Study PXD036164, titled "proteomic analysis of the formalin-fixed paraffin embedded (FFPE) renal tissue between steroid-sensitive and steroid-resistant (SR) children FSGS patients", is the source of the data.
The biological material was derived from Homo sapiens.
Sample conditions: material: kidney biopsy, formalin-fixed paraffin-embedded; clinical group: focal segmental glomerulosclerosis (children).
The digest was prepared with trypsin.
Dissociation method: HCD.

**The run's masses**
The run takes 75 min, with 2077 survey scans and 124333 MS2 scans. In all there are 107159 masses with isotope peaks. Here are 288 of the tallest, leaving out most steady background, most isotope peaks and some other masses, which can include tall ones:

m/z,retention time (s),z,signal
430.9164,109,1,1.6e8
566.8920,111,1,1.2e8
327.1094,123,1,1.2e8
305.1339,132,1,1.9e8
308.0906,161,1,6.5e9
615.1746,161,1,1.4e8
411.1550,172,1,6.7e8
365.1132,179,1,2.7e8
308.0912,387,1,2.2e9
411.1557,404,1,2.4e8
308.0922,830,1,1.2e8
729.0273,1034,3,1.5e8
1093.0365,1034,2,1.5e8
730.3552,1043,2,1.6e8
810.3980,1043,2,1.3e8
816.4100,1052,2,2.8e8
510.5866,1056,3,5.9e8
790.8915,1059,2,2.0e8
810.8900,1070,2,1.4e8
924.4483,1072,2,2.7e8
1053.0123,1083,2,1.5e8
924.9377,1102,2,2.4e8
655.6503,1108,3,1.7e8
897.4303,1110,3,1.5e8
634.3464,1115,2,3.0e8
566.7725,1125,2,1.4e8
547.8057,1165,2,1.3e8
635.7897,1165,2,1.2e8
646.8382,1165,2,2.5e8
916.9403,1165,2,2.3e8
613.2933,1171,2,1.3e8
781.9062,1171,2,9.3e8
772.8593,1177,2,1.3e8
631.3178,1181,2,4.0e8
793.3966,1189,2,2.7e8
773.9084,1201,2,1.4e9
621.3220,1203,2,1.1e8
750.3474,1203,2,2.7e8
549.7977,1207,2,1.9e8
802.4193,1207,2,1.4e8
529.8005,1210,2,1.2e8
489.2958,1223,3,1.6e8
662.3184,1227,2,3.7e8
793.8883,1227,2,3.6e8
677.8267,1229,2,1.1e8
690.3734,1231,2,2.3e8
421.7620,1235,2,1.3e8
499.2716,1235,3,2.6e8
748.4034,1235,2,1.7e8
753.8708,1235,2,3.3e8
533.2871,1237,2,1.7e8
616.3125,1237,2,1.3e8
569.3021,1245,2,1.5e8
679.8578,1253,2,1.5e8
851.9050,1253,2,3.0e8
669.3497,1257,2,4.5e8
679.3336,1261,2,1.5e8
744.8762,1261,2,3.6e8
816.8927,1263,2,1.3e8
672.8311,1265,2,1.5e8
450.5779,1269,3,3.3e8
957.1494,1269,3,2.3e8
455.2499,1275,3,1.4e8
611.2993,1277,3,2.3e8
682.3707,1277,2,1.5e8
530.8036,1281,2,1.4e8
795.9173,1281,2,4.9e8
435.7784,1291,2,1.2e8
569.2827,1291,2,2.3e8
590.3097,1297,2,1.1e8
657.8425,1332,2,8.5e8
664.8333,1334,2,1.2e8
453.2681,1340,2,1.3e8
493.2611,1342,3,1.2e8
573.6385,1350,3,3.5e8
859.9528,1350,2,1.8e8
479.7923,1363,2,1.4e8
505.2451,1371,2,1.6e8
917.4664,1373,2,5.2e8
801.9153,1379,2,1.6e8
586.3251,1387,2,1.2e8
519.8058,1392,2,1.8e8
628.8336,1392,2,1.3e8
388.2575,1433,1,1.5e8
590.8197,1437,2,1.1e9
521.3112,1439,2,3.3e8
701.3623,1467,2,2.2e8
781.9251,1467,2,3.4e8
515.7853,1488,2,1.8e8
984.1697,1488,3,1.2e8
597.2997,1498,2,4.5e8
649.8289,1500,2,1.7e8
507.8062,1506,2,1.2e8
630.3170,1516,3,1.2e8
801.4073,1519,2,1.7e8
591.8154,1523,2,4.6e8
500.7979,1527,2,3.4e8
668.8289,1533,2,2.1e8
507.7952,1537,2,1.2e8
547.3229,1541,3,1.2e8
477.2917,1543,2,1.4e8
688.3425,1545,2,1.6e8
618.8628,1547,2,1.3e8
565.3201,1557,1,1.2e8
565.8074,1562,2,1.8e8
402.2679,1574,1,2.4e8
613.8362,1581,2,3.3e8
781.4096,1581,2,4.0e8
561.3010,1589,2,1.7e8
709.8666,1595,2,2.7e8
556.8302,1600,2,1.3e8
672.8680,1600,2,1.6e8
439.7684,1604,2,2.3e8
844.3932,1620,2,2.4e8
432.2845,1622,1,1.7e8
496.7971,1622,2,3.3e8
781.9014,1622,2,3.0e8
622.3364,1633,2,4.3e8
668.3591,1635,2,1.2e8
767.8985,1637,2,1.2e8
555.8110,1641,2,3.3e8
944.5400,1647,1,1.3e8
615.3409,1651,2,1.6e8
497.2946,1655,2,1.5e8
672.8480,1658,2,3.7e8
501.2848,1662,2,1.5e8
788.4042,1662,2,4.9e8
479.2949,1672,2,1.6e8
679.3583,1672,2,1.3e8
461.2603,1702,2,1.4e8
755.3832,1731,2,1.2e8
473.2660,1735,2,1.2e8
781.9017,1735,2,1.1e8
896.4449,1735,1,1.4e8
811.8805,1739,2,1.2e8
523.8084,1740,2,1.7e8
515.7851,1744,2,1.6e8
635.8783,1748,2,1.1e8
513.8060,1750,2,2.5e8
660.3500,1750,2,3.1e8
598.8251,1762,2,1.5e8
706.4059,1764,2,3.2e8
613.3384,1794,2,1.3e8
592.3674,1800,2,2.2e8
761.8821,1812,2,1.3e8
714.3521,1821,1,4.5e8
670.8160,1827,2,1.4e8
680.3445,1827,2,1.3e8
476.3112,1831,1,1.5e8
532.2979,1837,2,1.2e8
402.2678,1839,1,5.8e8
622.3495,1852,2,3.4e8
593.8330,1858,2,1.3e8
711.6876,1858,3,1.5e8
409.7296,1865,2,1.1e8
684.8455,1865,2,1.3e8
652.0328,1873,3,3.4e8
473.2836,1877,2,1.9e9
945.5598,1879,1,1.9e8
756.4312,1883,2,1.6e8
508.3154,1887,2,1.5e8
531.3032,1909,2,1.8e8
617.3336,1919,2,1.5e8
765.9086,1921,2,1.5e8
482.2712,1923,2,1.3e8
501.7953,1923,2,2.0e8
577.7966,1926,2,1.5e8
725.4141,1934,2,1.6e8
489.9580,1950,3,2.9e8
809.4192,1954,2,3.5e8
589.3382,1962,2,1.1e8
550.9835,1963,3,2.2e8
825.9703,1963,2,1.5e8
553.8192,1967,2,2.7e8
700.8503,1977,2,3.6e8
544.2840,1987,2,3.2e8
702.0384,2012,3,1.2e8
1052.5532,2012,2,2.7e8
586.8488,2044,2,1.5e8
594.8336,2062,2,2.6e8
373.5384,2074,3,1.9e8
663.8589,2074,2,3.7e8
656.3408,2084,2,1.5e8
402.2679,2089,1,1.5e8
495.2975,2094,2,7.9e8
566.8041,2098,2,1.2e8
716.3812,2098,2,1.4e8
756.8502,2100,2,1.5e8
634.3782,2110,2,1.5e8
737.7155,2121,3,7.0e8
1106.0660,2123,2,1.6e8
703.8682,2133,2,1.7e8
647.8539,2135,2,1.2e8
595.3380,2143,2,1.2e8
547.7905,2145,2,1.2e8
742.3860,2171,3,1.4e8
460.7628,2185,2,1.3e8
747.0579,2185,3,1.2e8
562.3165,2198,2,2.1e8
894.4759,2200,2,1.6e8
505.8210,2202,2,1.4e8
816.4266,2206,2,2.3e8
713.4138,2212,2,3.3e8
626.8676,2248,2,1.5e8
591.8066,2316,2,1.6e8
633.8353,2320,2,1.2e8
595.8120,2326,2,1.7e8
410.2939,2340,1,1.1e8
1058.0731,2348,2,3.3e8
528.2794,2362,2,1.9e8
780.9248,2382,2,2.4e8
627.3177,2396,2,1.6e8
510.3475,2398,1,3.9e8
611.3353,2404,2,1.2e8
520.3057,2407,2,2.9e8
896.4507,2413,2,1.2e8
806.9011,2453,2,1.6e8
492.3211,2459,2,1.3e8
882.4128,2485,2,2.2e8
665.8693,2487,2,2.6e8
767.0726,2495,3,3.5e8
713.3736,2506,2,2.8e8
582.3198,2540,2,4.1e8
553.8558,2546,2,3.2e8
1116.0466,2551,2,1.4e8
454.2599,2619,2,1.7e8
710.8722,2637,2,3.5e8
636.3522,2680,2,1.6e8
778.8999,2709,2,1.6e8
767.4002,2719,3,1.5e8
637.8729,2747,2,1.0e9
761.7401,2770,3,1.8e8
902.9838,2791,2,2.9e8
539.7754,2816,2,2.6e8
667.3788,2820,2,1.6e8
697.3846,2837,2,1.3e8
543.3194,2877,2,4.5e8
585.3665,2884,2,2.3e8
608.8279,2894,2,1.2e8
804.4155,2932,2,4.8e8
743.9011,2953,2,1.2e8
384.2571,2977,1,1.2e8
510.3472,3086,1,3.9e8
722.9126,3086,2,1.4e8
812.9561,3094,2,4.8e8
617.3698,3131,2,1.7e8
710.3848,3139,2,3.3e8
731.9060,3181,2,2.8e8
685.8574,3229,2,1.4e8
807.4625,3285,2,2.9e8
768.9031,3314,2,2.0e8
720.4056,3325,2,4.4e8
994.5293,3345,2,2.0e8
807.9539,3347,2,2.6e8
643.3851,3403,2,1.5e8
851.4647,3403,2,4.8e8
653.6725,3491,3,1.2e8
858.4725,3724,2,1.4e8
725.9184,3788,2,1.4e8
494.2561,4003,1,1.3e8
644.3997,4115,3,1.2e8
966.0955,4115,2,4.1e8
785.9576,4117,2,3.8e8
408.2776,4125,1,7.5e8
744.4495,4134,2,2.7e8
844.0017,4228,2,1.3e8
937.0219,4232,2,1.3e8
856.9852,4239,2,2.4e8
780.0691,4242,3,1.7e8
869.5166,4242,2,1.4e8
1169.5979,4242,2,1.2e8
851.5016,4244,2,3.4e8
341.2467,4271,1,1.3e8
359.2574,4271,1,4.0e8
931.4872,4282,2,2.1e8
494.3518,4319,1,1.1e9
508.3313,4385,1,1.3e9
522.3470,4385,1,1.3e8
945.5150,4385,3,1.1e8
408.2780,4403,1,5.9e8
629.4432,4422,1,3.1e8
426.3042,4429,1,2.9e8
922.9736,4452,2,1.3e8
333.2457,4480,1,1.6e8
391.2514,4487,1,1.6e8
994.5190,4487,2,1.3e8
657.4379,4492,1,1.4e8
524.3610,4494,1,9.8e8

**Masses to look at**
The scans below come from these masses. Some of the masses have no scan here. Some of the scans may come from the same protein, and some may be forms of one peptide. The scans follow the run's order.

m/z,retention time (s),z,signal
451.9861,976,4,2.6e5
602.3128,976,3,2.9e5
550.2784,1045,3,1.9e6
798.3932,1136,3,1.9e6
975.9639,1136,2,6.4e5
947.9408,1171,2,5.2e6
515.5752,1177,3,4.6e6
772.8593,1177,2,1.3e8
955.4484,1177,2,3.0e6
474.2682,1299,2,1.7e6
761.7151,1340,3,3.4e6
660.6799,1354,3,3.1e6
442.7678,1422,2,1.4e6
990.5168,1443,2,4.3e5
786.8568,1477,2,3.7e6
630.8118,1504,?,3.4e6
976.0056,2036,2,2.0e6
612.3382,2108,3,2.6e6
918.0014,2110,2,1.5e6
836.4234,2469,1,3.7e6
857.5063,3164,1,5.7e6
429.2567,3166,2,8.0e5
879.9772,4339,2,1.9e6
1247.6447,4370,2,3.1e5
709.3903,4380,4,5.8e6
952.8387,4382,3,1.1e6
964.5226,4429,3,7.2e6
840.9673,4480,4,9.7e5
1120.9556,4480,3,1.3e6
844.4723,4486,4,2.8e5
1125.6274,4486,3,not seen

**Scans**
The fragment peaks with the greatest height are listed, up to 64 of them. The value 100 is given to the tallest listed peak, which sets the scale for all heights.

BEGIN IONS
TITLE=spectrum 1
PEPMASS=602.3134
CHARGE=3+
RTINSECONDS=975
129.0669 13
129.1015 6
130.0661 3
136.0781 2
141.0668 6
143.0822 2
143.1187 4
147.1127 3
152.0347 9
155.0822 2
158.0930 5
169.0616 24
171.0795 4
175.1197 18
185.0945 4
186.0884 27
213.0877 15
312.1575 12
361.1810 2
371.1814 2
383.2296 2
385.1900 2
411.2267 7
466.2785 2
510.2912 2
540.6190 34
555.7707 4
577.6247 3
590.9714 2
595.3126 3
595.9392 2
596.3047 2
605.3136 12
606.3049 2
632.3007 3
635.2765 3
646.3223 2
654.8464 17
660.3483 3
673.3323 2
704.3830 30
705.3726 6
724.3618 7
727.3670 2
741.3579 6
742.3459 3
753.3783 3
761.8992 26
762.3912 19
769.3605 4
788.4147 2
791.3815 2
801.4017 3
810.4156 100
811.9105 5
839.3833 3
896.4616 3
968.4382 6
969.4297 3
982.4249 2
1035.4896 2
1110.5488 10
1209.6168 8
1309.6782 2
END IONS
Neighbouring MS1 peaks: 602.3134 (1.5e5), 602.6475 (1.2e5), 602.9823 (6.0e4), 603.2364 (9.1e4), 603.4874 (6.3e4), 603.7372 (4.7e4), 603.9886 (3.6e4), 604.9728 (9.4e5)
Matched peaks:
ion	m/z
y13^2	810.4156
y13^3	540.6190
y11^2	704.3830
b2	186.0884
y12^2	761.8992
b2-17	169.0616
y1	175.1197
y10^2	654.8464
int PD	213.0877
y9^2	605.3136
int PDV	312.1575
y8	1110.5488
y9	1209.6168
int PDVV	411.2267
y5	724.3618
y7	968.4382
a2	158.0930
y8^2	555.7707
int PD-28	185.0945
y6	839.3833
y12-17^2	753.3783
y4	595.3126
y13-18^2	801.4017
b6	596.3047
y3	466.2785
int PDVVV	510.2912
y10-17^2	646.3223
imm(Y)	136.0781
Putative peptide: GQPDVVVK[Methyl]EDEEYKR
Reliability: 90%
Alternative assignments: nothing close

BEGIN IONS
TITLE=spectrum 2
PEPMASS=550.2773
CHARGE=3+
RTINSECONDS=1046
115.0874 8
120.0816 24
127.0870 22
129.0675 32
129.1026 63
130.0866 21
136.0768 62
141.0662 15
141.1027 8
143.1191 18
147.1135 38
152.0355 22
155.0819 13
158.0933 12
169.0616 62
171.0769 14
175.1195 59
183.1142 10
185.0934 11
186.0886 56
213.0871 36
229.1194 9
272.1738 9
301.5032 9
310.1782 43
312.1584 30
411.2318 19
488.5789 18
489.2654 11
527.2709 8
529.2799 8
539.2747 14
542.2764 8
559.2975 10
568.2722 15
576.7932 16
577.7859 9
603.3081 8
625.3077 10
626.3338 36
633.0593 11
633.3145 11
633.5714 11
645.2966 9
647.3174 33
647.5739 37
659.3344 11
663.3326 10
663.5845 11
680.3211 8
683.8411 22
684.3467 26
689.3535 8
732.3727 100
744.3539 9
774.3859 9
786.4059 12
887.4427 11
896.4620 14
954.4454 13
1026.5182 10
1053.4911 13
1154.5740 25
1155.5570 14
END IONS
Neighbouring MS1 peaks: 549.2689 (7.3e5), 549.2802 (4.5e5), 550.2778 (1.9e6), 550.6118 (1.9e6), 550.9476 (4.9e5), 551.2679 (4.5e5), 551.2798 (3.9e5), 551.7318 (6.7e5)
Against scan 1, the neutral mass is about 156.11 Da lighter. Shared peaks include that scan's b2. Shifted by that mass, divided by the ion's charge: that scan's y3 to 310.1782 (y2 here), y8 to 954.4454 (y7 here), y9^2 to 527.2709 (y8^2 here), y10^2 to 576.7932 (y9^2 here), y11^2 to 626.3338 (y10^2 here).
Matched peaks:
ion	m/z
y12^2	732.3727
y1-18	129.1026
b2-17	169.0616
imm(Y)	136.0768
b2	186.0886
y2	310.1782
y1	147.1135
y10^2	626.3338
int PDV	312.1584
y11^2 iso1	684.3467
y11^2	683.8411
y1-17	130.0866
y9^2	576.7932
y4	568.2722
y7	954.4454
a2	158.0933
y8^2	527.2709
Putative peptide: GQPDVVVK[Methyl]EDEEYK
Reliability: 55%
Alternative assignments: GQPDVVVKE[Methyl]DEEYK (15%); GQPDVVVKED[Methyl]EEYK (10%)
The site of the modification is ambiguous.

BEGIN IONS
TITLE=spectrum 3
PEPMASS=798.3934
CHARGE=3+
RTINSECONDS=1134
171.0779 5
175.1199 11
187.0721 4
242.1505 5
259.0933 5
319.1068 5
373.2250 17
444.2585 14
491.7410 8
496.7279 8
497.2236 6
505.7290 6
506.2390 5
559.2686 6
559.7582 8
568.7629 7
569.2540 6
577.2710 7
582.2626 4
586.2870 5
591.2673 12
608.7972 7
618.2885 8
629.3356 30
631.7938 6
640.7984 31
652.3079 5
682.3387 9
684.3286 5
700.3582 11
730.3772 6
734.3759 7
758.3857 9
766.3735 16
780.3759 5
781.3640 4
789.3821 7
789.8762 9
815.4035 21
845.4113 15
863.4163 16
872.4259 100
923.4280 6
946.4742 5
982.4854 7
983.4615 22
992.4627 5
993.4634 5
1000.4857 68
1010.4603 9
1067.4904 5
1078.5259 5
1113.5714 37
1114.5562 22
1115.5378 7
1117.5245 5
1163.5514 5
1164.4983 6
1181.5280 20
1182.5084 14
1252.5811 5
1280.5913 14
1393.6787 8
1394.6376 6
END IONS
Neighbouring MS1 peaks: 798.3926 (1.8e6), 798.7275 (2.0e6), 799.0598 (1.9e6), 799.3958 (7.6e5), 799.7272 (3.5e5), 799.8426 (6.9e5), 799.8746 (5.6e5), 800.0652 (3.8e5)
Matched peaks:
ion	m/z
y9	872.4259
y10	1000.4857
y11	1113.5714
b11^2	640.7984
y6	629.3356
y10-17	983.4615
y8	815.4035
b10	1181.5280
y3	373.2250
b7	863.4163
b7-18	845.4113
b11	1280.5913
y4	444.2585
b10^2	591.2673
b6	700.3582
y1	175.1199
y7	758.3857
b8	1010.4603
b6-18	682.3387
b14^2	789.8762
y10-18^2	491.7410
b8-18^2	496.7279
b12	1393.6787
y10-18	982.4854
b10-17	1164.4983
b11-18^2	631.7938
b8^2	505.7290
b8-17^2	497.2236
b10-64	1117.5245
b2	259.0933
b9	1067.4904
int LQ	242.1505
b8-18 iso1	993.4634
int M[Oxidation]GN	319.1068
b8-18	992.4627
int GE	187.0721
b14-17^2	781.3640
b10-18^2	582.2626
Putative peptide: EEVK[Methyl]EAYM[Oxidation]GNVLQGGEGQAPTR
Reliability: 65%
Alternative assignments: EEVKE[Methyl]AYM[Oxidation]GNVLQGGEGQAPTR (20%)
The site of the modification is ambiguous.

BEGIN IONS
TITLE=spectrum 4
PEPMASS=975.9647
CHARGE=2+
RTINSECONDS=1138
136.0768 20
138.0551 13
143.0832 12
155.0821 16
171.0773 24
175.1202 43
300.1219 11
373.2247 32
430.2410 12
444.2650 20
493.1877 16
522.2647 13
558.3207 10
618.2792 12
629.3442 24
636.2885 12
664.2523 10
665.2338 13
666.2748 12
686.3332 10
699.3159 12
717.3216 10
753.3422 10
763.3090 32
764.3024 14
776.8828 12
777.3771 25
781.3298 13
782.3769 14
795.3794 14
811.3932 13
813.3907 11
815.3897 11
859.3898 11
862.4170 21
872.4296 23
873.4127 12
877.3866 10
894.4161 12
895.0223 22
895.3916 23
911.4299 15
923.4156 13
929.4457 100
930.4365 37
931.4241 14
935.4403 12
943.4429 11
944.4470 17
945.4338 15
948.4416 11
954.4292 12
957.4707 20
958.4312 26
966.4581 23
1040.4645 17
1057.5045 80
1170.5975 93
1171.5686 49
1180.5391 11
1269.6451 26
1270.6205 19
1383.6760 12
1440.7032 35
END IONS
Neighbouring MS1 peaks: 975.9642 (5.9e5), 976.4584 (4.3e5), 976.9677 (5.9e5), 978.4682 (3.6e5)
Matched peaks:
ion	m/z
y9	929.4457
y11	1170.5975
y10	1057.5045
y1	175.1202
y14	1440.7032
y3	373.2247
b7-18	763.3090
y12	1269.6451
y6	629.3442
y8	872.4296
y4	444.2650
imm(Y)	136.0768
y10-17	1040.4645
b4-18	493.1877
y17^2	911.4299
b7-17	764.3024
b6-17	665.2338
b7	781.3298
b8	894.4161
y13	1383.6760
y7	815.3897
b6-18	664.2523
b8-17	877.3866
b7-64	717.3216
Putative peptide: EAYM[Oxidation]GNVLQGGE[Carbamidomethyl]GQAPTR
Reliability: 75%
Alternative assignments: nothing close

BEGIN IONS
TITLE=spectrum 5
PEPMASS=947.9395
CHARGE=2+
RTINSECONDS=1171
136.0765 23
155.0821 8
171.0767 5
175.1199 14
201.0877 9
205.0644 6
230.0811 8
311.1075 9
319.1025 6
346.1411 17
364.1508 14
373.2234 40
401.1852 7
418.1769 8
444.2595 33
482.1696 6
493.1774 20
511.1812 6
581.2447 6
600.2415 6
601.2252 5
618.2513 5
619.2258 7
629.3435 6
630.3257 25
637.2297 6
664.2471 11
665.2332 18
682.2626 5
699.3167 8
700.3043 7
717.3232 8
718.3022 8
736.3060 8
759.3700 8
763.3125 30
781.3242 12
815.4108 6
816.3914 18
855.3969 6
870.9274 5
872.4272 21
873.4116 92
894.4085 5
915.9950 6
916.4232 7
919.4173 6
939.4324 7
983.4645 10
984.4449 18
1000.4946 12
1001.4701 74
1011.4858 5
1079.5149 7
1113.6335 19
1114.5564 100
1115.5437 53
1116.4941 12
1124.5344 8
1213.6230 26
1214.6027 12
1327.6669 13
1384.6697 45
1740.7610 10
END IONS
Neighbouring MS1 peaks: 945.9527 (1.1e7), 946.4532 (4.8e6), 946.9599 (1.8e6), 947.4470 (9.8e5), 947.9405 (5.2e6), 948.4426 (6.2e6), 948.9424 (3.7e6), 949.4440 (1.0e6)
Matched peaks:
ion	m/z
y11	1114.5564
y9	873.4116
y10	1001.4701
y3	373.2234
y4	444.2595
b7-18	763.3125
y12	1213.6230
y6	630.3257
imm(Y)	136.0765
b4-18	493.1774
y8	816.3914
b6-17	665.2332
y10-17	984.4449
b3-18	346.1411
y1	175.1199
b3	364.1508
y13	1327.6669
b7	781.3242
b6-18	664.2471
y10-18	983.4645
int YM[Oxidation]	311.1075
b2	201.0877
b7-64	717.3232
y7	759.3700
int M[Oxidation]GNV	418.1769
parent-17^2	939.4324
y9-18	855.3969
int M[Oxidation]G	205.0644
b6	682.2626
b8	894.4085
b6-64	618.2513
Putative peptide: EAYM[Oxidation]GNVLQGGEGQ[Deamidated]APTR
Reliability: 95%
Alternative assignments: nothing close

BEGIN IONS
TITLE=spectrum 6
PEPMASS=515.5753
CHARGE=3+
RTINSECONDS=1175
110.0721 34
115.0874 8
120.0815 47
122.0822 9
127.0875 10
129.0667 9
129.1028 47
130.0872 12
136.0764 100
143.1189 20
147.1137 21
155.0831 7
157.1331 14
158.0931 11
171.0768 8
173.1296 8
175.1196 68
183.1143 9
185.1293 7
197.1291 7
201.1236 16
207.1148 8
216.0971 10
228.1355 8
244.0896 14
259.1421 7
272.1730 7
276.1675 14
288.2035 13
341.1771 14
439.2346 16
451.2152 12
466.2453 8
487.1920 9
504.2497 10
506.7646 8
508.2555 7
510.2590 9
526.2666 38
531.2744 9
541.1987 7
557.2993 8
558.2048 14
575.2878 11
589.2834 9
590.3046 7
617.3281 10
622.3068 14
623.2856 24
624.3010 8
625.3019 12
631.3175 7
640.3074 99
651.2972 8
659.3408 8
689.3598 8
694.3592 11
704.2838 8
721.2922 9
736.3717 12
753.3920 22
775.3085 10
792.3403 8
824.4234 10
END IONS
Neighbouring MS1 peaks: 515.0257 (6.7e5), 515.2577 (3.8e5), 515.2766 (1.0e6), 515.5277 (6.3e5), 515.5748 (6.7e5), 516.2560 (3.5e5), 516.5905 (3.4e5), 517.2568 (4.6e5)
Matched peaks:
ion	m/z
imm(Y)	136.0764
y5	640.3074
y1	175.1196
y4	526.2666
y5-17	623.2856
y6	753.3920
y3	439.2346
y2	276.1675
b5	558.2048
y5-18	622.3068
int AI-28	157.1331
b2	244.0896
y6-17	736.3717
y1-17	158.0931
a2	216.0971
y7	824.4234
b6	721.2922
y11^2	651.2972
int IN	228.1355
y4-18	508.2555
b5-17	541.1987
int AI	185.1293
y2-17	259.1421
Putative peptide: NEQDAYAINSYTR
Reliability: 99%
Alternative assignments: nothing close

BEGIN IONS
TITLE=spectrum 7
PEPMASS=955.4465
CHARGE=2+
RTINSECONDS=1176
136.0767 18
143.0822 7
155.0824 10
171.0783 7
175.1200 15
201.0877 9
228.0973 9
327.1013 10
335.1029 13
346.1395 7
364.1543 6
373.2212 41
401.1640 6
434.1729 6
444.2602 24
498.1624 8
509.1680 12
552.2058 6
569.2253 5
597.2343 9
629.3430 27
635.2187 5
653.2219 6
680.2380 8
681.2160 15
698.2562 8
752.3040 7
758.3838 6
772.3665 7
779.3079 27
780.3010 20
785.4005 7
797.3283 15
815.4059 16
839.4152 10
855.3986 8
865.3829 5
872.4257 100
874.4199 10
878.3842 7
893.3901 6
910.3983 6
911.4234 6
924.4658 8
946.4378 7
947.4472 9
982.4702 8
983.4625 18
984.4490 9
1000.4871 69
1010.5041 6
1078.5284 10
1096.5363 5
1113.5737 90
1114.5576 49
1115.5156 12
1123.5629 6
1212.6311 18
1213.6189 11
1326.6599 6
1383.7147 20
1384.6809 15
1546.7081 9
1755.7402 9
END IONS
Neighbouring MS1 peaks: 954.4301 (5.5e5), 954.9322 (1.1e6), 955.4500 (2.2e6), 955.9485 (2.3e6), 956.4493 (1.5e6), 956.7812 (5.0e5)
Relative to scan 5, the neutral mass is about 15.01 Da heavier. Recurring here: that scan's b2, b3, y1, y3 and y4.
Matched peaks:
ion	m/z
y9	872.4257
y11	1113.5737
y10	1000.4871
y3	373.2212
b7-18	779.3079
y6	629.3430
y4	444.2602
y14	1383.7147
b7-17	780.3010
y10-17	983.4625
y12	1212.6311
imm(Y)	136.0767
y8	815.4059
b6-17	681.2160
b7	797.3283
y1	175.1200
int M[Dioxidation]GN	335.1029
b4-18	509.1680
int YM[Dioxidation]	327.1013
b2	201.0877
y15	1546.7081
y10-18	982.4702
b6	698.2562
b6-18	680.2380
y16^2	855.3986
b3-18	346.1395
parent-18^2	946.4378
y13	1326.6599
int M[Dioxidation]GNV	434.1729
y7	758.3838
b8	910.3983
b8-17	893.3901
b3	364.1543
y11-17	1096.5363
Putative peptide: EAYM[Dioxidation]GNVLQGGEGQAPTR
Reliability: 90%
Alternative assignments: nothing close

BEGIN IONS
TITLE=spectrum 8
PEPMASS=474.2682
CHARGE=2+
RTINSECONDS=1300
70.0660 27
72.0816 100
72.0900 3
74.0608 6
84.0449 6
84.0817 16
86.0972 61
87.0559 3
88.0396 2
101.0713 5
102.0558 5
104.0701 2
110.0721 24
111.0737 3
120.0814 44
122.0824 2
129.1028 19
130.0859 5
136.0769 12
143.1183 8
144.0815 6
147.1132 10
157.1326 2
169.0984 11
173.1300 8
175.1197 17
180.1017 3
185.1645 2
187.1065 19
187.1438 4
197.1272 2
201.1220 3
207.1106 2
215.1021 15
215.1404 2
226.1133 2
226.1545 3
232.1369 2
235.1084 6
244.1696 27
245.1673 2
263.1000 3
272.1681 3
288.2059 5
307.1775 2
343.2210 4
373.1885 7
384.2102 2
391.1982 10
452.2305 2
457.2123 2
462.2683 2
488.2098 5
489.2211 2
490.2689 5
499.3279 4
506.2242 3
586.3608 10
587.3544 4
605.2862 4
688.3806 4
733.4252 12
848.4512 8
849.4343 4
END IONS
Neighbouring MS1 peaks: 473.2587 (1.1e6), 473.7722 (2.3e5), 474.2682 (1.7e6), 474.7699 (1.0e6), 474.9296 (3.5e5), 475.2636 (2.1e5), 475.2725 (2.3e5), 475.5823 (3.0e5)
Matched peaks:
ion	m/z
imm(V)	72.0816
imm(F)	120.0814
imm(P)	70.0660
y2	244.1696
a2	187.1065
y1-18	129.1028
imm(K-17)	84.0817
b2	215.1021
y6	733.4252
y1	147.1132
y5	586.3608
int FSK[Formyl]	391.1982
y7	848.4512
int FSK[Formyl]-18	373.1885
int FS	235.1084
y1-17	130.0859
int FSK[Formyl]V	490.2689
y4	499.3279
b5	605.2862
y2-18	226.1545
int DFSK[Formyl]	506.2242
int VP	197.1272
imm(D)	88.0396
Putative peptide: VDFSK[Formyl]VPK
Reliability: 90%
Alternative assignments: nothing close

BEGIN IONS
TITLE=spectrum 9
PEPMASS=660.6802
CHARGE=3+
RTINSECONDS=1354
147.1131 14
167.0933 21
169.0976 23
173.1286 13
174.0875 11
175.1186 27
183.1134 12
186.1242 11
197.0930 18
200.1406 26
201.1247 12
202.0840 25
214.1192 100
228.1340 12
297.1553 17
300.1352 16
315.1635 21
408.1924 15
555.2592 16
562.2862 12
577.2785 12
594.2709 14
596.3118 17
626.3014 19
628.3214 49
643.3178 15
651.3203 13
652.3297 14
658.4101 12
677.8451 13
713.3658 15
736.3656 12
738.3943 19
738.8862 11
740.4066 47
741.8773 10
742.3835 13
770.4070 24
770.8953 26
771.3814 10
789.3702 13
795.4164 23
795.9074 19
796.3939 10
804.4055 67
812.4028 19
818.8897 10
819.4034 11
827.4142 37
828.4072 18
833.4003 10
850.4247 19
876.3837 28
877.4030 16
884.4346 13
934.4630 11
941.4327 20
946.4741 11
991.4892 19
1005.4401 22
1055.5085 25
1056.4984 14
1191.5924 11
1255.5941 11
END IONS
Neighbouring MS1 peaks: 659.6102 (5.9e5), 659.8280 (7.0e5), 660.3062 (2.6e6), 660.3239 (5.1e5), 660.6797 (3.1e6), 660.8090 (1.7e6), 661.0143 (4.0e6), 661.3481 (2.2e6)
Matched peaks:
ion	m/z
b2	214.1192
y8	804.4055
y12^2	628.3214
y8-64	740.4066
y17^2	827.4142
y1	175.1186
y10	1055.5085
y17-64^2	795.4164
b16^2	795.9074
b2-17	197.0930
y14^2	713.3658
y6	594.2709
y13^2	677.8451
y15^2 iso1	742.3835
int GAV	228.1340
a2	186.1242
y15^2	741.8773
y17-17^2	818.8897
Putative peptide: VNINGGAVSLGH[Carbamidomethyl]PIGM[Oxidation]SGAR
Reliability: 70%
Alternative assignments: nothing close

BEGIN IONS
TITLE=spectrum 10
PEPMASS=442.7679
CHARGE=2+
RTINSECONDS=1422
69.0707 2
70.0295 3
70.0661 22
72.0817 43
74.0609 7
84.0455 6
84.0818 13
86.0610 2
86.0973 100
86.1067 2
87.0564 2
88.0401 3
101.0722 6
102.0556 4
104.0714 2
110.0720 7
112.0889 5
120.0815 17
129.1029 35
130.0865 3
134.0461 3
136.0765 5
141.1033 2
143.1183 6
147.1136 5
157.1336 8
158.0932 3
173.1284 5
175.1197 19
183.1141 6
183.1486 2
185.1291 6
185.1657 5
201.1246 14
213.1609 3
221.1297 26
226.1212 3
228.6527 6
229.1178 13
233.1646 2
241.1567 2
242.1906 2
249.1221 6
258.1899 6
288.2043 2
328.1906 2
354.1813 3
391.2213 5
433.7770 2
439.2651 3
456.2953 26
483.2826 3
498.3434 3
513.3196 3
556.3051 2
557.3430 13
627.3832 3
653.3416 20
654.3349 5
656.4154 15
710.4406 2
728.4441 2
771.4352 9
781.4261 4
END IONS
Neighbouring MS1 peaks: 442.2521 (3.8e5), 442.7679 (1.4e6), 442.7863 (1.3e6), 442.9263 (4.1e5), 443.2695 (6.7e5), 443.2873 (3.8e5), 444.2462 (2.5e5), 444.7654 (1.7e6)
Matched peaks:
ion	m/z
imm(L/I)	86.0973
imm(V)	72.0817
y4	456.2953
imm(P)	70.0661
y1	175.1197
y6	656.4154
a2	201.1246
b2	229.1178
y5	557.3430
y7	771.4352
int LA-28	157.1336
imm(T)	74.0609
int LA	185.1291
y4^2	228.6527
imm(R-17)	112.0889
y4-17	439.2651
y1-17	158.0932
b3	328.1906
Putative peptide: LN[Deamidated]VTPLAR
Reliability: 98%
Alternative assignments: nothing close

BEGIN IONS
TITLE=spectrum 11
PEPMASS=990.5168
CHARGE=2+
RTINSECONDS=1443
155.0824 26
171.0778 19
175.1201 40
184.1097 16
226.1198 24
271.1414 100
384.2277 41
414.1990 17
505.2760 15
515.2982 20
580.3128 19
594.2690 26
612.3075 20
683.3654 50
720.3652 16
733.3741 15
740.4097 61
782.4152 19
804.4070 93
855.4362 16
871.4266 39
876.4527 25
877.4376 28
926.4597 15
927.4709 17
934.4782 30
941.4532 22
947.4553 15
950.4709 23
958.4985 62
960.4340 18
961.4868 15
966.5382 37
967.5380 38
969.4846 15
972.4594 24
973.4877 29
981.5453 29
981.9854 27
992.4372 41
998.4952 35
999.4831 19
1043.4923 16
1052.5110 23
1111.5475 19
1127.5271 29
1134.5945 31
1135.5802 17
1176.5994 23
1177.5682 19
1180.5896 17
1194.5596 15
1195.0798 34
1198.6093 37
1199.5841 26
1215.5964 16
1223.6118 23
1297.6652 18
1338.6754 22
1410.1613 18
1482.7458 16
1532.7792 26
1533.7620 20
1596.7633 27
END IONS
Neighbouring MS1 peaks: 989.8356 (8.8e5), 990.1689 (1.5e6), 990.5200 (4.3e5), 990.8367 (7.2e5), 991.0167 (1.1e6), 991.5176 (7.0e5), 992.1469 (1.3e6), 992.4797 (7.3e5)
Matched peaks:
ion	m/z
b2	271.1414
y8	804.4070
b3	384.2277
y1	175.1201
y12	1198.6093
y10	998.4952
y12-64	1134.5945
y10-64	934.4782
y17	1596.7633
parent-17^2	981.9854
y6	594.2690
b12	1176.5994
y9	941.4532
b6	612.3075
y11	1111.5475
b8	782.4152
y13	1297.6652
y12-18	1180.5896
y18^2	855.4362
y16	1482.7458
y16-17^2	733.3741
Putative peptide: [Carbamidomethyl]-VNINGGAVSLGHPIGM[Oxidation]SGAR
Reliability: 70%
Alternative assignments: nothing close

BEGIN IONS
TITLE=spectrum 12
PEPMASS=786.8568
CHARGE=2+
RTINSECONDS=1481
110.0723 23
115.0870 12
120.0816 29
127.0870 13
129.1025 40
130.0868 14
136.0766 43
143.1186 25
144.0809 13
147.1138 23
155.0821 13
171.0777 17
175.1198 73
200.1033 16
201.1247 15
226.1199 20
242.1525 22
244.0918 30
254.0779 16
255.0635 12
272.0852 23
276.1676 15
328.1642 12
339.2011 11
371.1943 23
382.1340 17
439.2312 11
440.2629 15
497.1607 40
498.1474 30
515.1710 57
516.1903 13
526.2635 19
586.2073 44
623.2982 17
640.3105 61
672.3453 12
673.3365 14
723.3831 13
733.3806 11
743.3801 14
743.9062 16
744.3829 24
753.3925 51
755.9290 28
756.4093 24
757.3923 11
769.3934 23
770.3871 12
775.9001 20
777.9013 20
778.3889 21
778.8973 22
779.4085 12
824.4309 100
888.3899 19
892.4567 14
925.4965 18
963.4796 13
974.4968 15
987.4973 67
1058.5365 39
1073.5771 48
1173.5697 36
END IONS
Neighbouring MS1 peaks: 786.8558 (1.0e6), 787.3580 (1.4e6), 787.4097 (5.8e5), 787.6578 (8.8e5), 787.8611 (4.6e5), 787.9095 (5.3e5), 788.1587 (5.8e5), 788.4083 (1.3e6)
Against scan 6, the neutral mass is about 27.99 Da heavier. Shared peaks include that scan's y1, y2, y3, y4, y5, y6 and y7. Moved by the same mass: scan 6's b2 to 272.0852, b5 to 586.2073.
Matched peaks:
ion	m/z
y7	824.4309
y1	175.1198
y8	987.4973
y5	640.3105
b4	515.1710
y6	753.3925
b5	586.2073
imm(Y)	136.0766
b4-18	497.1607
y9	1058.5365
y10	1173.5697
a2	244.0918
b4-17	498.1474
b2	272.0852
y4	526.2635
b3-18	382.1340
b2-18	254.0779
y2	276.1676
b2-17	255.0635
y3	439.2312
Putative peptide: [Formyl]-NEQDAYAINSYTR
Reliability: 75%
Alternative assignments: nothing close

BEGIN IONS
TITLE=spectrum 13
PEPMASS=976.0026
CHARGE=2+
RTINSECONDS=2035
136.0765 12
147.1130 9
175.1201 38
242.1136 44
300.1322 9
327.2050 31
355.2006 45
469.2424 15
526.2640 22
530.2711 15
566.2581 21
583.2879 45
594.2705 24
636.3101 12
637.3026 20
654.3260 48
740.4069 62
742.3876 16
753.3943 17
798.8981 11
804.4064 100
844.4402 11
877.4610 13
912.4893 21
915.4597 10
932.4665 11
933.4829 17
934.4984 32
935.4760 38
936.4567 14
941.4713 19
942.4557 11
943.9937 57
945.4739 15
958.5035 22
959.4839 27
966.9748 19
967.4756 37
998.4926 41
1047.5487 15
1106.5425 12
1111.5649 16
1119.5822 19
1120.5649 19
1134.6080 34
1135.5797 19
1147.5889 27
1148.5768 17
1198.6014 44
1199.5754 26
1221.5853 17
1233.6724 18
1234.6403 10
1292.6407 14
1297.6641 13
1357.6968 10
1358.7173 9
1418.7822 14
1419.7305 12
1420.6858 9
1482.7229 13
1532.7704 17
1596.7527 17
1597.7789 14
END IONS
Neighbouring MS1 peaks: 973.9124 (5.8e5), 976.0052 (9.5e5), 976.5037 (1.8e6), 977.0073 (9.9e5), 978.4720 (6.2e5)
Matched peaks:
ion	m/z
y8	804.4064
y8-64	740.4069
parent-64^2	943.9937
b7	654.3260
b3	355.2006
b6	583.2879
b2	242.1136
y12	1198.6014
y10	998.4926
y1	175.1201
parent-17^2	967.4756
y12-64	1134.6080
a3	327.2050
b12	1147.5889
y6	594.2705
b5	526.2640
b6-17	566.2581
b7-17	637.3026
y9	941.4713
parent-18^2	966.9748
y13-64	1233.6724
b8	753.3943
y11	1111.5649
y6-64	530.2711
b4	469.2424
y16	1482.7229
y13	1297.6641
b7-18	636.3101
y17^2	798.8981
b14	1357.6968
int NGGA	300.1322
Putative peptide: [Formyl]-VNINGGAVSLGHPIGM[Oxidation]SGAR
Reliability: 85%
Alternative assignments: nothing close

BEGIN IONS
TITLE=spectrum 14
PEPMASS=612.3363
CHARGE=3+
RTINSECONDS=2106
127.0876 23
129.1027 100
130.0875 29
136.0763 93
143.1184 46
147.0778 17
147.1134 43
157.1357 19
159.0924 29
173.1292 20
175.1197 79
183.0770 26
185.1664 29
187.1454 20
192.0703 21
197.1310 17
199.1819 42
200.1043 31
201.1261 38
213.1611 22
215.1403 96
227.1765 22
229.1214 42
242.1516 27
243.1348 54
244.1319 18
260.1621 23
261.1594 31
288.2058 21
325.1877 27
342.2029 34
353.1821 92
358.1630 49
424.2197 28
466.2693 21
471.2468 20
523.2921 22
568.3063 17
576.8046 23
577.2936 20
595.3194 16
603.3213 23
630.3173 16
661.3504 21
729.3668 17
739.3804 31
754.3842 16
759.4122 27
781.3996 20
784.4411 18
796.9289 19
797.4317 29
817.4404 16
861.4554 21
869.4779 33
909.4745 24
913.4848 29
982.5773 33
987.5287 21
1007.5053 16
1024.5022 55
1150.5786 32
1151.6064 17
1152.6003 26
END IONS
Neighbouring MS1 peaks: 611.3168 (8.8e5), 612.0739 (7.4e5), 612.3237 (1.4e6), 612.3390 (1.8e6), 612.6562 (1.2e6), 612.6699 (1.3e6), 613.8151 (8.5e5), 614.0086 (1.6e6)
Matched peaks:
ion	m/z
y1-18	129.1027
a2	215.1403
imm(Y)	136.0763
y9	1024.5022
b2	243.1348
b3	358.1630
y1	147.1134
int DLI	342.2029
y2	261.1594
y1-17	130.0875
y14^2 iso1	797.4317
y3	424.2197
y10	1152.6003
y8	909.4745
y10^2	576.8046
y4	523.2921
y15^2	861.4554
b4	471.2468
y14^2	796.9289
y2-17	244.1319
Putative peptide: LEDLIVKDGLTDVYNK
Reliability: 99%
Alternative assignments: nothing close

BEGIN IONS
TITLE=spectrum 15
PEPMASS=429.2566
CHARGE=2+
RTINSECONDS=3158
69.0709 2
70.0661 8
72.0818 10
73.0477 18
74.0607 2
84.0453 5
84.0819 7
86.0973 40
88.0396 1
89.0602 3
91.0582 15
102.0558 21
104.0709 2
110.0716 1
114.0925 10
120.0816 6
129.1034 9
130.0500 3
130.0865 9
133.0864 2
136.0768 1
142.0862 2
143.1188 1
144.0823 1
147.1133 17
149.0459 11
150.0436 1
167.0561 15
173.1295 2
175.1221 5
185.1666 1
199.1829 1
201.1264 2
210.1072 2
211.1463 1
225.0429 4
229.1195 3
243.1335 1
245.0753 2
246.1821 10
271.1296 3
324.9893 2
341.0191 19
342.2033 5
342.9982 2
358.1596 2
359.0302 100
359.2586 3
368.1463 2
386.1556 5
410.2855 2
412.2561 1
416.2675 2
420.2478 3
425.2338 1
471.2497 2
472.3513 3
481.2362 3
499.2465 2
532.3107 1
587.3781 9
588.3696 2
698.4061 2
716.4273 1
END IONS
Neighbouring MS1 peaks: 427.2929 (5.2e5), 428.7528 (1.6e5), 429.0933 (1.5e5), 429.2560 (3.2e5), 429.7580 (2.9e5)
Matched peaks:
ion	m/z
imm(L/I)	86.0973
imm(E)	102.0558
y1	147.1133
a1	114.0925
y2	246.1821
imm(V)	72.0818
y5	587.3781
y1-18	129.1034
y1-17	130.0865
imm(K-17)	84.0819
int DLI	342.2033
b3	386.1556
imm(E-18)	84.0453
b2	271.1296
y4	472.3513
parent-18^2	420.2478
b4-18	481.2362
b4	499.2465
b1	142.0862
y6-18	698.4061
a4	471.2497
a3	358.1596
b3-18	368.1463
imm(D)	88.0396
y6	716.4273
a2	243.1335
Putative peptide: [Formyl]-LEDLIVK
Reliability: 90%
Alternative assignments: nothing close

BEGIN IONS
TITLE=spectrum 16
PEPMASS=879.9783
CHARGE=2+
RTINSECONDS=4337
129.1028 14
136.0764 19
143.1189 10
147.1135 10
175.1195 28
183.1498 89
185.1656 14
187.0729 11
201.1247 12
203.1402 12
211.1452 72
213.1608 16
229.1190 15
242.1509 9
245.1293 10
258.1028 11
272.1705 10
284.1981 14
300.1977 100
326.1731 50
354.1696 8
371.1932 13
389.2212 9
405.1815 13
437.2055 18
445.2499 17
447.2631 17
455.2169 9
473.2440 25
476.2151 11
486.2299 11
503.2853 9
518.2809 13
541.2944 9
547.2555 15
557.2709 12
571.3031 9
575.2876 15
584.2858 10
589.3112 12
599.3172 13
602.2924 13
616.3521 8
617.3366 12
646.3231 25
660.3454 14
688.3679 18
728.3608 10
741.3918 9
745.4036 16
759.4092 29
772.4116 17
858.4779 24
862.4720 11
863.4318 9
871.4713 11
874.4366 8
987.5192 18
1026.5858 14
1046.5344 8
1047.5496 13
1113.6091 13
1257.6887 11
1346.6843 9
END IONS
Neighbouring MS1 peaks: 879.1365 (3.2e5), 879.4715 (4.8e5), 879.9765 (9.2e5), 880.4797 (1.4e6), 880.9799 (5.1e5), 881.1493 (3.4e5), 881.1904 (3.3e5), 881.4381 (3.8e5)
Matched peaks:
ion	m/z
int VEP	326.1731
b8	759.4092
int PIDF	473.2440
b9	858.4779
b7	688.3679
b10	987.5192
y4	447.2631
b2	213.1608
a2	185.1656
b3	284.1981
int AFAD	405.1815
int AAVE	371.1932
b6-18	599.3172
b6	617.3366
y2	203.1402
int EPID	455.2169
b8-18	741.3918
int AAV	242.1509
int VAFA	389.2212
Putative peptide: IVAFADAAVEPIDFPIA
Reliability: 99%
Alternative assignments: nothing close

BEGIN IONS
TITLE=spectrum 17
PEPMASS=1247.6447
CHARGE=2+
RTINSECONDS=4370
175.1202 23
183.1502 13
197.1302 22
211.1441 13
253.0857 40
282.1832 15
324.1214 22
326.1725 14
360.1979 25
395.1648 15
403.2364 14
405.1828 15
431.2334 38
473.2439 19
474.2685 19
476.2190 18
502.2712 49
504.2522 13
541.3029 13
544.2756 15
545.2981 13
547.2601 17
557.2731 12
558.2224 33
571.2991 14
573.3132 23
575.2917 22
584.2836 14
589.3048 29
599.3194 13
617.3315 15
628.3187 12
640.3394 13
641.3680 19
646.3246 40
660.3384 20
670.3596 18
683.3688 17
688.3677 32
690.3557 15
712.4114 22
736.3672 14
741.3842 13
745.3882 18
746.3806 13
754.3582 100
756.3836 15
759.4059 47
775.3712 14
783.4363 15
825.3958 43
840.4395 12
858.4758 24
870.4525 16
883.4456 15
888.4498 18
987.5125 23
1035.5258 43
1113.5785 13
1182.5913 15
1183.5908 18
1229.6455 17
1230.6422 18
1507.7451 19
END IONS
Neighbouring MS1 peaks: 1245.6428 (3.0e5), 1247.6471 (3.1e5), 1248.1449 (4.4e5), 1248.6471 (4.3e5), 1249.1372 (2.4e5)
Compared with scan 16, this peptide measures about 735.33 Da heavier. Recurring here: scan 16's b6, b7, b8, b9 and b10. Moved by the same mass: scan 16's y4 to 1182.5913 (y11 here).
Matched peaks:
ion	m/z
y7	754.3582
int PVYAA	502.2712
b8	759.4059
y10	1035.5258
y8	825.3958
y2	253.0857
int APVY	431.2334
y5	558.2224
b7	688.3677
b9	858.4758
b10	987.5125
y3	324.1214
int PIAPVY	641.3680
int PIDF	473.2439
y14	1507.7451
y11 iso1	1183.5908
b7-18	670.3596
y4	395.1648
b6	617.3315
int PIA	282.1832
y11	1182.5913
int VEP	326.1725
b8-18	741.3842
b6-18	599.3194
Putative peptide: IVAFADAAVEPIDFPIAPVYAASM[Oxidation]
Reliability: 99%
Alternative assignments: nothing close

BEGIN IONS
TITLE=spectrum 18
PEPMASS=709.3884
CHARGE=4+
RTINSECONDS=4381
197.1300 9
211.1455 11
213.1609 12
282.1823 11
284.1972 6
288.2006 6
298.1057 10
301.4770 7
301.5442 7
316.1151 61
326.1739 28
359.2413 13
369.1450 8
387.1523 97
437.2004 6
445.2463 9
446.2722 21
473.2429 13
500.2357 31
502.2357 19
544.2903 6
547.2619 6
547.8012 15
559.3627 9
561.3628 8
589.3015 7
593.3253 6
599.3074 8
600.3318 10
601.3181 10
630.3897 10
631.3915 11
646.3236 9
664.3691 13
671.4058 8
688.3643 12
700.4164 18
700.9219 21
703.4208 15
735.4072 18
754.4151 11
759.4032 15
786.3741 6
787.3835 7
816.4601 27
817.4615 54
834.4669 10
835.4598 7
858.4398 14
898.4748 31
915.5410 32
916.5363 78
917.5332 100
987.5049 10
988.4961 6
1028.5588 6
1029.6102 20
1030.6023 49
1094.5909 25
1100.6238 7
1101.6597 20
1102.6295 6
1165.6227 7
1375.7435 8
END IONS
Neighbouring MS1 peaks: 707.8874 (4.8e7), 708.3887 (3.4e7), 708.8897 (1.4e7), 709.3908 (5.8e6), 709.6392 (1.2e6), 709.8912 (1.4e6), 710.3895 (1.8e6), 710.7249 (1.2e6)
Compared with scan 17, the neutral mass is about 340.25 Da heavier. Shared peaks include that scan's b7, b8 and b10. Moved by the same mass: scan 17's y2 to 593.3253 (y5 here), y3 to 664.3691 (y6 here), y4 to 735.4072 (y7 here), y5 to 898.4748 (y8 here), y7 to 1094.5909 (y10 here).
Matched peaks:
ion	m/z
y8	898.4748
y10	1094.5909
y7	735.4072
b8	759.4032
y10^2	547.8012
y6	664.3691
b7	688.3643
b2	213.1609
b10	987.5049
y8-64	834.4669
y13	1375.7435
b6-18	599.3074
y7-64	671.4058
y11	1165.6227
y5	593.3253
b3	284.1972
Putative peptide: IVAFADAAVEPIDFPIAPVYAASM[Oxidation]VLK
Reliability: 90%
Alternative assignments: nothing close

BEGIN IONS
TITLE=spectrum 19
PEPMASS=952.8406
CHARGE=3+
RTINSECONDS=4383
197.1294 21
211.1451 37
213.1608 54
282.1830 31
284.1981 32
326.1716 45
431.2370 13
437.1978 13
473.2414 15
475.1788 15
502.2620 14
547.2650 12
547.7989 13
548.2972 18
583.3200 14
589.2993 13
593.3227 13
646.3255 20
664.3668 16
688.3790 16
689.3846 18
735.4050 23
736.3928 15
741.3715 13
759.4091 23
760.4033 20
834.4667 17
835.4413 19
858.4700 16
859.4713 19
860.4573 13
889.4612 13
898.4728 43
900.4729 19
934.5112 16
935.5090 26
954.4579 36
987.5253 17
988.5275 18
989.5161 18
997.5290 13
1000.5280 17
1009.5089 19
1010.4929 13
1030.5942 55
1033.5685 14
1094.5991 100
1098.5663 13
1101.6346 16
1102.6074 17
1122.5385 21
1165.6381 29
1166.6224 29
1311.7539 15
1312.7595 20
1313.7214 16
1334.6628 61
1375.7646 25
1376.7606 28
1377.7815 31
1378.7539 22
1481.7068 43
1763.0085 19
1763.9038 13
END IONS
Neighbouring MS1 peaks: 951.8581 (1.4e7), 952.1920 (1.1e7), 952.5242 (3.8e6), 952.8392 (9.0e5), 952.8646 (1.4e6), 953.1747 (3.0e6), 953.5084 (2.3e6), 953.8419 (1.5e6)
Compared with scan 18, the neutral mass is about 21.98 Da heavier. Shared peaks include that scan's y5, y6, y7, y8, y10, y10^2, y11 and y13.
Matched peaks:
ion	m/z
y10	1094.5991
b13	1334.6628
y10-64	1030.5942
b2	213.1608
int VEP	326.1716
b14	1481.7068
y8	898.4728
b3	284.1981
int PIA	282.1830
y11	1165.6381
y13 iso1	1376.7606
y17^2	935.5090
y13	1375.7646
y7	735.4050
b8	759.4091
b10 iso1	988.5275
y10^2 iso1	548.2972
b10	987.5253
b7	688.3790
y11-64	1101.6346
b9	858.4700
y6	664.3668
y11^2	583.3200
y5	593.3227
y10^2	547.7989
y9	997.5290
int PVYAAS	589.2993
Putative peptide: IVAFADAAVEPIDFPIAPVYAASM[Oxidation]VLK plus a sodium ion in place of a proton (+21.982 Da), site not determined
Reliability: 90%
Alternative assignments: nothing close

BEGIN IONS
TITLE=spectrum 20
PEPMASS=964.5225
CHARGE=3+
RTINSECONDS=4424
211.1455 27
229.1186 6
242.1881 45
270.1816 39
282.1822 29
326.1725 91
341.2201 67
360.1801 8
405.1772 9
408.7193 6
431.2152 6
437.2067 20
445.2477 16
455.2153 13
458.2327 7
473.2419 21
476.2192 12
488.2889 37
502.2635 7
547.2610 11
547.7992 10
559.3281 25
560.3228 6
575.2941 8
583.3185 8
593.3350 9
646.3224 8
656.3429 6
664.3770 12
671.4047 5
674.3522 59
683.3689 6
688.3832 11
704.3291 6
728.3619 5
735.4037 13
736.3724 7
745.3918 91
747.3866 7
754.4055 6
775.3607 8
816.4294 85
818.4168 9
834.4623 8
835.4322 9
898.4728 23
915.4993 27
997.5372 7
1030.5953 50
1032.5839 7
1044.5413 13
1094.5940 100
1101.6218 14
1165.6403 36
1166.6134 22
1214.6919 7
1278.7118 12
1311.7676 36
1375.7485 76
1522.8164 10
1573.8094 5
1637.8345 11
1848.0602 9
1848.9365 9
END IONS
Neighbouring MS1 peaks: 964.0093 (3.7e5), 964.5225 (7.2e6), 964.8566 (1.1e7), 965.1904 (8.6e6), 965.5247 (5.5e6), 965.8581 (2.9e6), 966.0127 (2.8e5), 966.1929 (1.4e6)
Against scan 18, the neutral mass is about 57.02 Da heavier. Shared peaks include scan 18's y5, y6, y7, y8, y10, y10^2, y11 and y13. Moved by the same mass: that scan's b2 to 270.1816, b3 to 341.2201, b7 to 745.3918, b8 to 816.4294, b10 to 1044.5413.
Matched peaks:
ion	m/z
y10	1094.5940
b7	745.3918
int VEP	326.1725
b8	816.4294
y13	1375.7485
b3	341.2201
b6	674.3522
y10-64	1030.5953
a2	242.1881
b2	270.1816
b4	488.2889
y11	1165.6403
y13-64	1311.7676
int PIA	282.1822
int PI	211.1455
b9	915.4993
b5	559.3281
y8	898.4728
int PIDF	473.2419
int EPID	455.2153
y7	735.4037
b10	1044.5413
y12	1278.7118
y6	664.3770
y15	1637.8345
y13^2	688.3832
y14	1522.8164
y10^2	547.7992
int AFAD	405.1772
y5	593.3350
y11^2	583.3185
y9	997.5372
int PVYAA	502.2635
int VE	229.1186
b6-18	656.3429
Putative peptide: [Carbamidomethyl]-IVAFADAAVEPIDFPIAPVYAASM[Oxidation]VLK
Reliability: 75%
Alternative assignments: nothing close

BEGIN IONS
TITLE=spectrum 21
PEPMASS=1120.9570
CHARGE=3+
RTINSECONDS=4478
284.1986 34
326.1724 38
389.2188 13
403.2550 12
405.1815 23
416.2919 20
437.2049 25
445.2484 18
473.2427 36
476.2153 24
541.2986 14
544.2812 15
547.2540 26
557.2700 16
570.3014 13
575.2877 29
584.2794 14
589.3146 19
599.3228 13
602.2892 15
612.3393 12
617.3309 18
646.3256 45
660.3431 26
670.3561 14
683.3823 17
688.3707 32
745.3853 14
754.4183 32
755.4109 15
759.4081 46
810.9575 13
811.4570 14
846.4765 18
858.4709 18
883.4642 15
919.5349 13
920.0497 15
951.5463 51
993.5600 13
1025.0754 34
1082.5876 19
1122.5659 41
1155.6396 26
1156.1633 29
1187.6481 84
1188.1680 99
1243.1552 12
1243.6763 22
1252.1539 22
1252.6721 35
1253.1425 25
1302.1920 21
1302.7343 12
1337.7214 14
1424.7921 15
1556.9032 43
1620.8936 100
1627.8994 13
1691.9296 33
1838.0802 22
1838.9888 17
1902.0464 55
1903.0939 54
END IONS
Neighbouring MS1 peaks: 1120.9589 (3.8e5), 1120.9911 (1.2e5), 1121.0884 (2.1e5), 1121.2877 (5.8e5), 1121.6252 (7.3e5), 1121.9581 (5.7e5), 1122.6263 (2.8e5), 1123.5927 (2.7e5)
Matched peaks:
ion	m/z
y15	1620.8936
y22^2	1187.6481
y18	1902.0464
y18^2	951.5463
b8	759.4081
y15-64	1556.9032
int VEP	326.1724
int PIDF	473.2427
y19^2	1025.0754
b3	284.1986
y16	1691.9296
b7	688.3707
int ASM[Oxidation]V	405.1815
y23-17^2	1243.6763
y18-64	1838.0802
y4	416.2919
y20^2	1082.5876
y16^2	846.4765
b6	617.3309
b9	858.4709
int PIDFPI	683.3823
y13	1424.7921
y15^2 iso1	811.4570
b7-18	670.3561
int VAFA	389.2188
y15^2	810.9575
b6-18	599.3228
y23-18^2	1243.1552
Putative peptide: IVAFADAAVEPIDFPIAPVYAASM[Oxidation]VLK[Methyl]DVGLK
Reliability: 30%
Alternative assignments: IVAFADAAVEPIDFPIAPVYAASM[Oxidation]VLKD[Methyl]VGLK (5%)
The site of the modification is ambiguous.

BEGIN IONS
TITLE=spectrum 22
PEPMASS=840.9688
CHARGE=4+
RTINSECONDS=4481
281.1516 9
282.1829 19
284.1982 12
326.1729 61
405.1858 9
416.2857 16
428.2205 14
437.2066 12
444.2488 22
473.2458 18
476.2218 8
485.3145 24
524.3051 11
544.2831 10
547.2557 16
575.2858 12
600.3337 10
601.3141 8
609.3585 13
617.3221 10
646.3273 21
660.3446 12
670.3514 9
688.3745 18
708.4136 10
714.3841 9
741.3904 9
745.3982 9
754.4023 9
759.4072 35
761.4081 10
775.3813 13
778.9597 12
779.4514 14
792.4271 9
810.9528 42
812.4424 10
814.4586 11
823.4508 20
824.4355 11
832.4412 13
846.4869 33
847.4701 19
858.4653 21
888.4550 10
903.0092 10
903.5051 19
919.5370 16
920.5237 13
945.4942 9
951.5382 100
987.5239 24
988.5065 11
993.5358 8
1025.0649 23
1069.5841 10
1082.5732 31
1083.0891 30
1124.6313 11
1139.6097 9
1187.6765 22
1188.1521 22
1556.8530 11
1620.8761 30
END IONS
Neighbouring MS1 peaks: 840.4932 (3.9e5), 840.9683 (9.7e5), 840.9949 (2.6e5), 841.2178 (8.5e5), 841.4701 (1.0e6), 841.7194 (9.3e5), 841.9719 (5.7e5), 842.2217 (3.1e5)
Matched peaks:
ion	m/z
y18^2	951.5382
int VEP	326.1729
y15^2	810.9528
b8	759.4072
y16^2	846.4869
y20^2	1082.5732
y15	1620.8761
b10	987.5239
y19^2	1025.0649
y22^2	1187.6765
b9	858.4653
int PIA	282.1829
y17^2 iso1	903.5051
b7	688.3745
y18-64^2	919.5370
y4	416.2857
b3	284.1982
b6	617.3221
y17^2	903.0092
b7-18	670.3514
b8-18	741.3904
Putative peptide: IVAFADAAVEPIDFPIAPVYAASM[Oxidation]VLK[Methyl]DVGLK
Reliability: 25%
Alternative assignments: IVAFADAAVEPIDFPIAPVYAASM[Oxidation]VLKD[Methyl]VGLK (5%)
The site of the modification is ambiguous.

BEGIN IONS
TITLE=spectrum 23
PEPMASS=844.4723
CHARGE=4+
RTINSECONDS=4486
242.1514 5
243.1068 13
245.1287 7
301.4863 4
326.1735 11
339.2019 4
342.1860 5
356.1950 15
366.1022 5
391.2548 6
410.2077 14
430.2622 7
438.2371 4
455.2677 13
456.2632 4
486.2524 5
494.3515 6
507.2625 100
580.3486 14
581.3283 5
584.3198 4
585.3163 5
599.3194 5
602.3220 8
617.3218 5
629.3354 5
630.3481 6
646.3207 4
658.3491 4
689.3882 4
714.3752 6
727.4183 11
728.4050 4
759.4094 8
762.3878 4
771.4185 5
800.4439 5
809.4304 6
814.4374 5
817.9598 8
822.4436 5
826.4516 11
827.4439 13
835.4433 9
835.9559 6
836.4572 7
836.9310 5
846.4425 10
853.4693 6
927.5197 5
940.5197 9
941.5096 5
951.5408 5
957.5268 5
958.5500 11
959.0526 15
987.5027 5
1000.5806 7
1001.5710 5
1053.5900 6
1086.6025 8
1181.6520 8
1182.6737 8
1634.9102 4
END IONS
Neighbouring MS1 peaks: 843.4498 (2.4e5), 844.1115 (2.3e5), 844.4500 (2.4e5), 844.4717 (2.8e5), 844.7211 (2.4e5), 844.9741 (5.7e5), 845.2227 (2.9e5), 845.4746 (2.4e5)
Matched peaks: -
Putative peptide: unidentified

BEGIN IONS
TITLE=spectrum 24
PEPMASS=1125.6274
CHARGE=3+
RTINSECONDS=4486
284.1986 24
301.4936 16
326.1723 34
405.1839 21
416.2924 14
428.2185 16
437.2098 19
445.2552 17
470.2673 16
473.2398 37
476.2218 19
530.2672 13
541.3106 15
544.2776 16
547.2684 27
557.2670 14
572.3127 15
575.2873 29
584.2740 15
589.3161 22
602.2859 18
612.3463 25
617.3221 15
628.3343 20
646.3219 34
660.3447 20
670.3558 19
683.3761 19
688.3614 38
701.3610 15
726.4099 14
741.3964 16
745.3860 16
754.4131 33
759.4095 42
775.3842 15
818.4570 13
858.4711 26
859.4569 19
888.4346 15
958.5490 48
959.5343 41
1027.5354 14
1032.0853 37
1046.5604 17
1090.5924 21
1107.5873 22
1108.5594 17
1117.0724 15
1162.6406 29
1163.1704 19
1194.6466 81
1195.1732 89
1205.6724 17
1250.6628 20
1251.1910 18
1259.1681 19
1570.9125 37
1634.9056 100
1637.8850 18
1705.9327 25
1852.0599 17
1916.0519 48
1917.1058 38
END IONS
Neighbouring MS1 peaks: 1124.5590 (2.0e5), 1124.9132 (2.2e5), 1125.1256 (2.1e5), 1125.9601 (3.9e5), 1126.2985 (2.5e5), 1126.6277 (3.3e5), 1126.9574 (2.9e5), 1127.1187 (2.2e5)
Matched peaks: -
Putative peptide: no peptide assigned

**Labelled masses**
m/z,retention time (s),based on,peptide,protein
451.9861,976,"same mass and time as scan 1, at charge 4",GQPDVVVK[Methyl]EDEEYKR,ACAT1
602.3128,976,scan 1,GQPDVVVK[Methyl]EDEEYKR,ACAT1
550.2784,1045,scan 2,GQPDVVVK[Methyl]EDEEYK (site uncertain),ACAT1
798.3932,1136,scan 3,EEVK[Methyl]EAYM[Oxidation]GNVLQGGEGQAPTR (site uncertain),ACAT1
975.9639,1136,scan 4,EAYM[Oxidation]GNVLQGGE[Carbamidomethyl]GQAPTR (uncertain),"ACAT1, if the peptide is right"
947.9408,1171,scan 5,EAYM[Oxidation]GNVLQGGEGQ[Deamidated]APTR,ACAT1
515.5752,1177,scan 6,NEQDAYAINSYTR,ACAT1
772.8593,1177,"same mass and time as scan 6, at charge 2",NEQDAYAINSYTR,ACAT1
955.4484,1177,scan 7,EAYM[Dioxidation]GNVLQGGEGQAPTR,ACAT1
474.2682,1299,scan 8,VDFSK[Formyl]VPK,ACAT1
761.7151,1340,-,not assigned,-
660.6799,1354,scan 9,VNINGGAVSLGH[Carbamidomethyl]PIGM[Oxidation]SGAR (uncertain),"ACAT1, if the peptide is right"
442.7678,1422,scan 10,LN[Deamidated]VTPLAR,ACAT1
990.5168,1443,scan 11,[Carbamidomethyl]-VNINGGAVSLGHPIGM[Oxidation]SGAR (uncertain),"ACAT1, if the peptide is right"
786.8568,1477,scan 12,[Formyl]-NEQDAYAINSYTR (uncertain),"ACAT1, if the peptide is right"
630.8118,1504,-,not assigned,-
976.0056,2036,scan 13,[Formyl]-VNINGGAVSLGHPIGM[Oxidation]SGAR,ACAT1
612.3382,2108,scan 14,LEDLIVKDGLTDVYNK,ACAT1
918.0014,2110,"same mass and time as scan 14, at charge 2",LEDLIVKDGLTDVYNK,ACAT1
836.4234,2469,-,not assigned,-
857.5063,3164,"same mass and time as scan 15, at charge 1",[Formyl]-LEDLIVK,ACAT1
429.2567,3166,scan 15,[Formyl]-LEDLIVK,ACAT1
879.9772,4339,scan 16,IVAFADAAVEPIDFPIA,ACAT1
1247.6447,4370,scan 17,IVAFADAAVEPIDFPIAPVYAASM[Oxidation],ACAT1
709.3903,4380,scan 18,IVAFADAAVEPIDFPIAPVYAASM[Oxidation]VLK,ACAT1
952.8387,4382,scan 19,IVAFADAAVEPIDFPIAPVYAASM[Oxidation]VLK with a sodium ion in place of a proton (+21.982 Da); the site is not settled,ACAT1
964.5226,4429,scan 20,[Carbamidomethyl]-IVAFADAAVEPIDFPIAPVYAASM[Oxidation]VLK (uncertain),"ACAT1, if the peptide is right"
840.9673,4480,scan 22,IVAFADAAVEPIDFPIAPVYAASM[Oxidation]VLK[Methyl]DVGLK (only a guess),"ACAT1, if the peptide is right"
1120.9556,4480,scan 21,IVAFADAAVEPIDFPIAPVYAASM[Oxidation]VLK[Methyl]DVGLK (only a guess),"ACAT1, if the peptide is right"
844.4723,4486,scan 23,not assigned,-
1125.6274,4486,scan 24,not assigned,-

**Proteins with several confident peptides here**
- Scans 1, 2, 3, 5, 6, 7, 8, 10, 13, 14, 15, 16, 17, 18 and 19: 13 peptides of Acetyl-CoA acetyltransferase, mitochondrial (ACAT1, P24752). These scans cover residues 84-105, 175-190, 209-221, 244-266, 304-338 and 374-393 of its 427 residues. Scans 4, 9, 11, 12, 20, 21 and 22 may belong here too.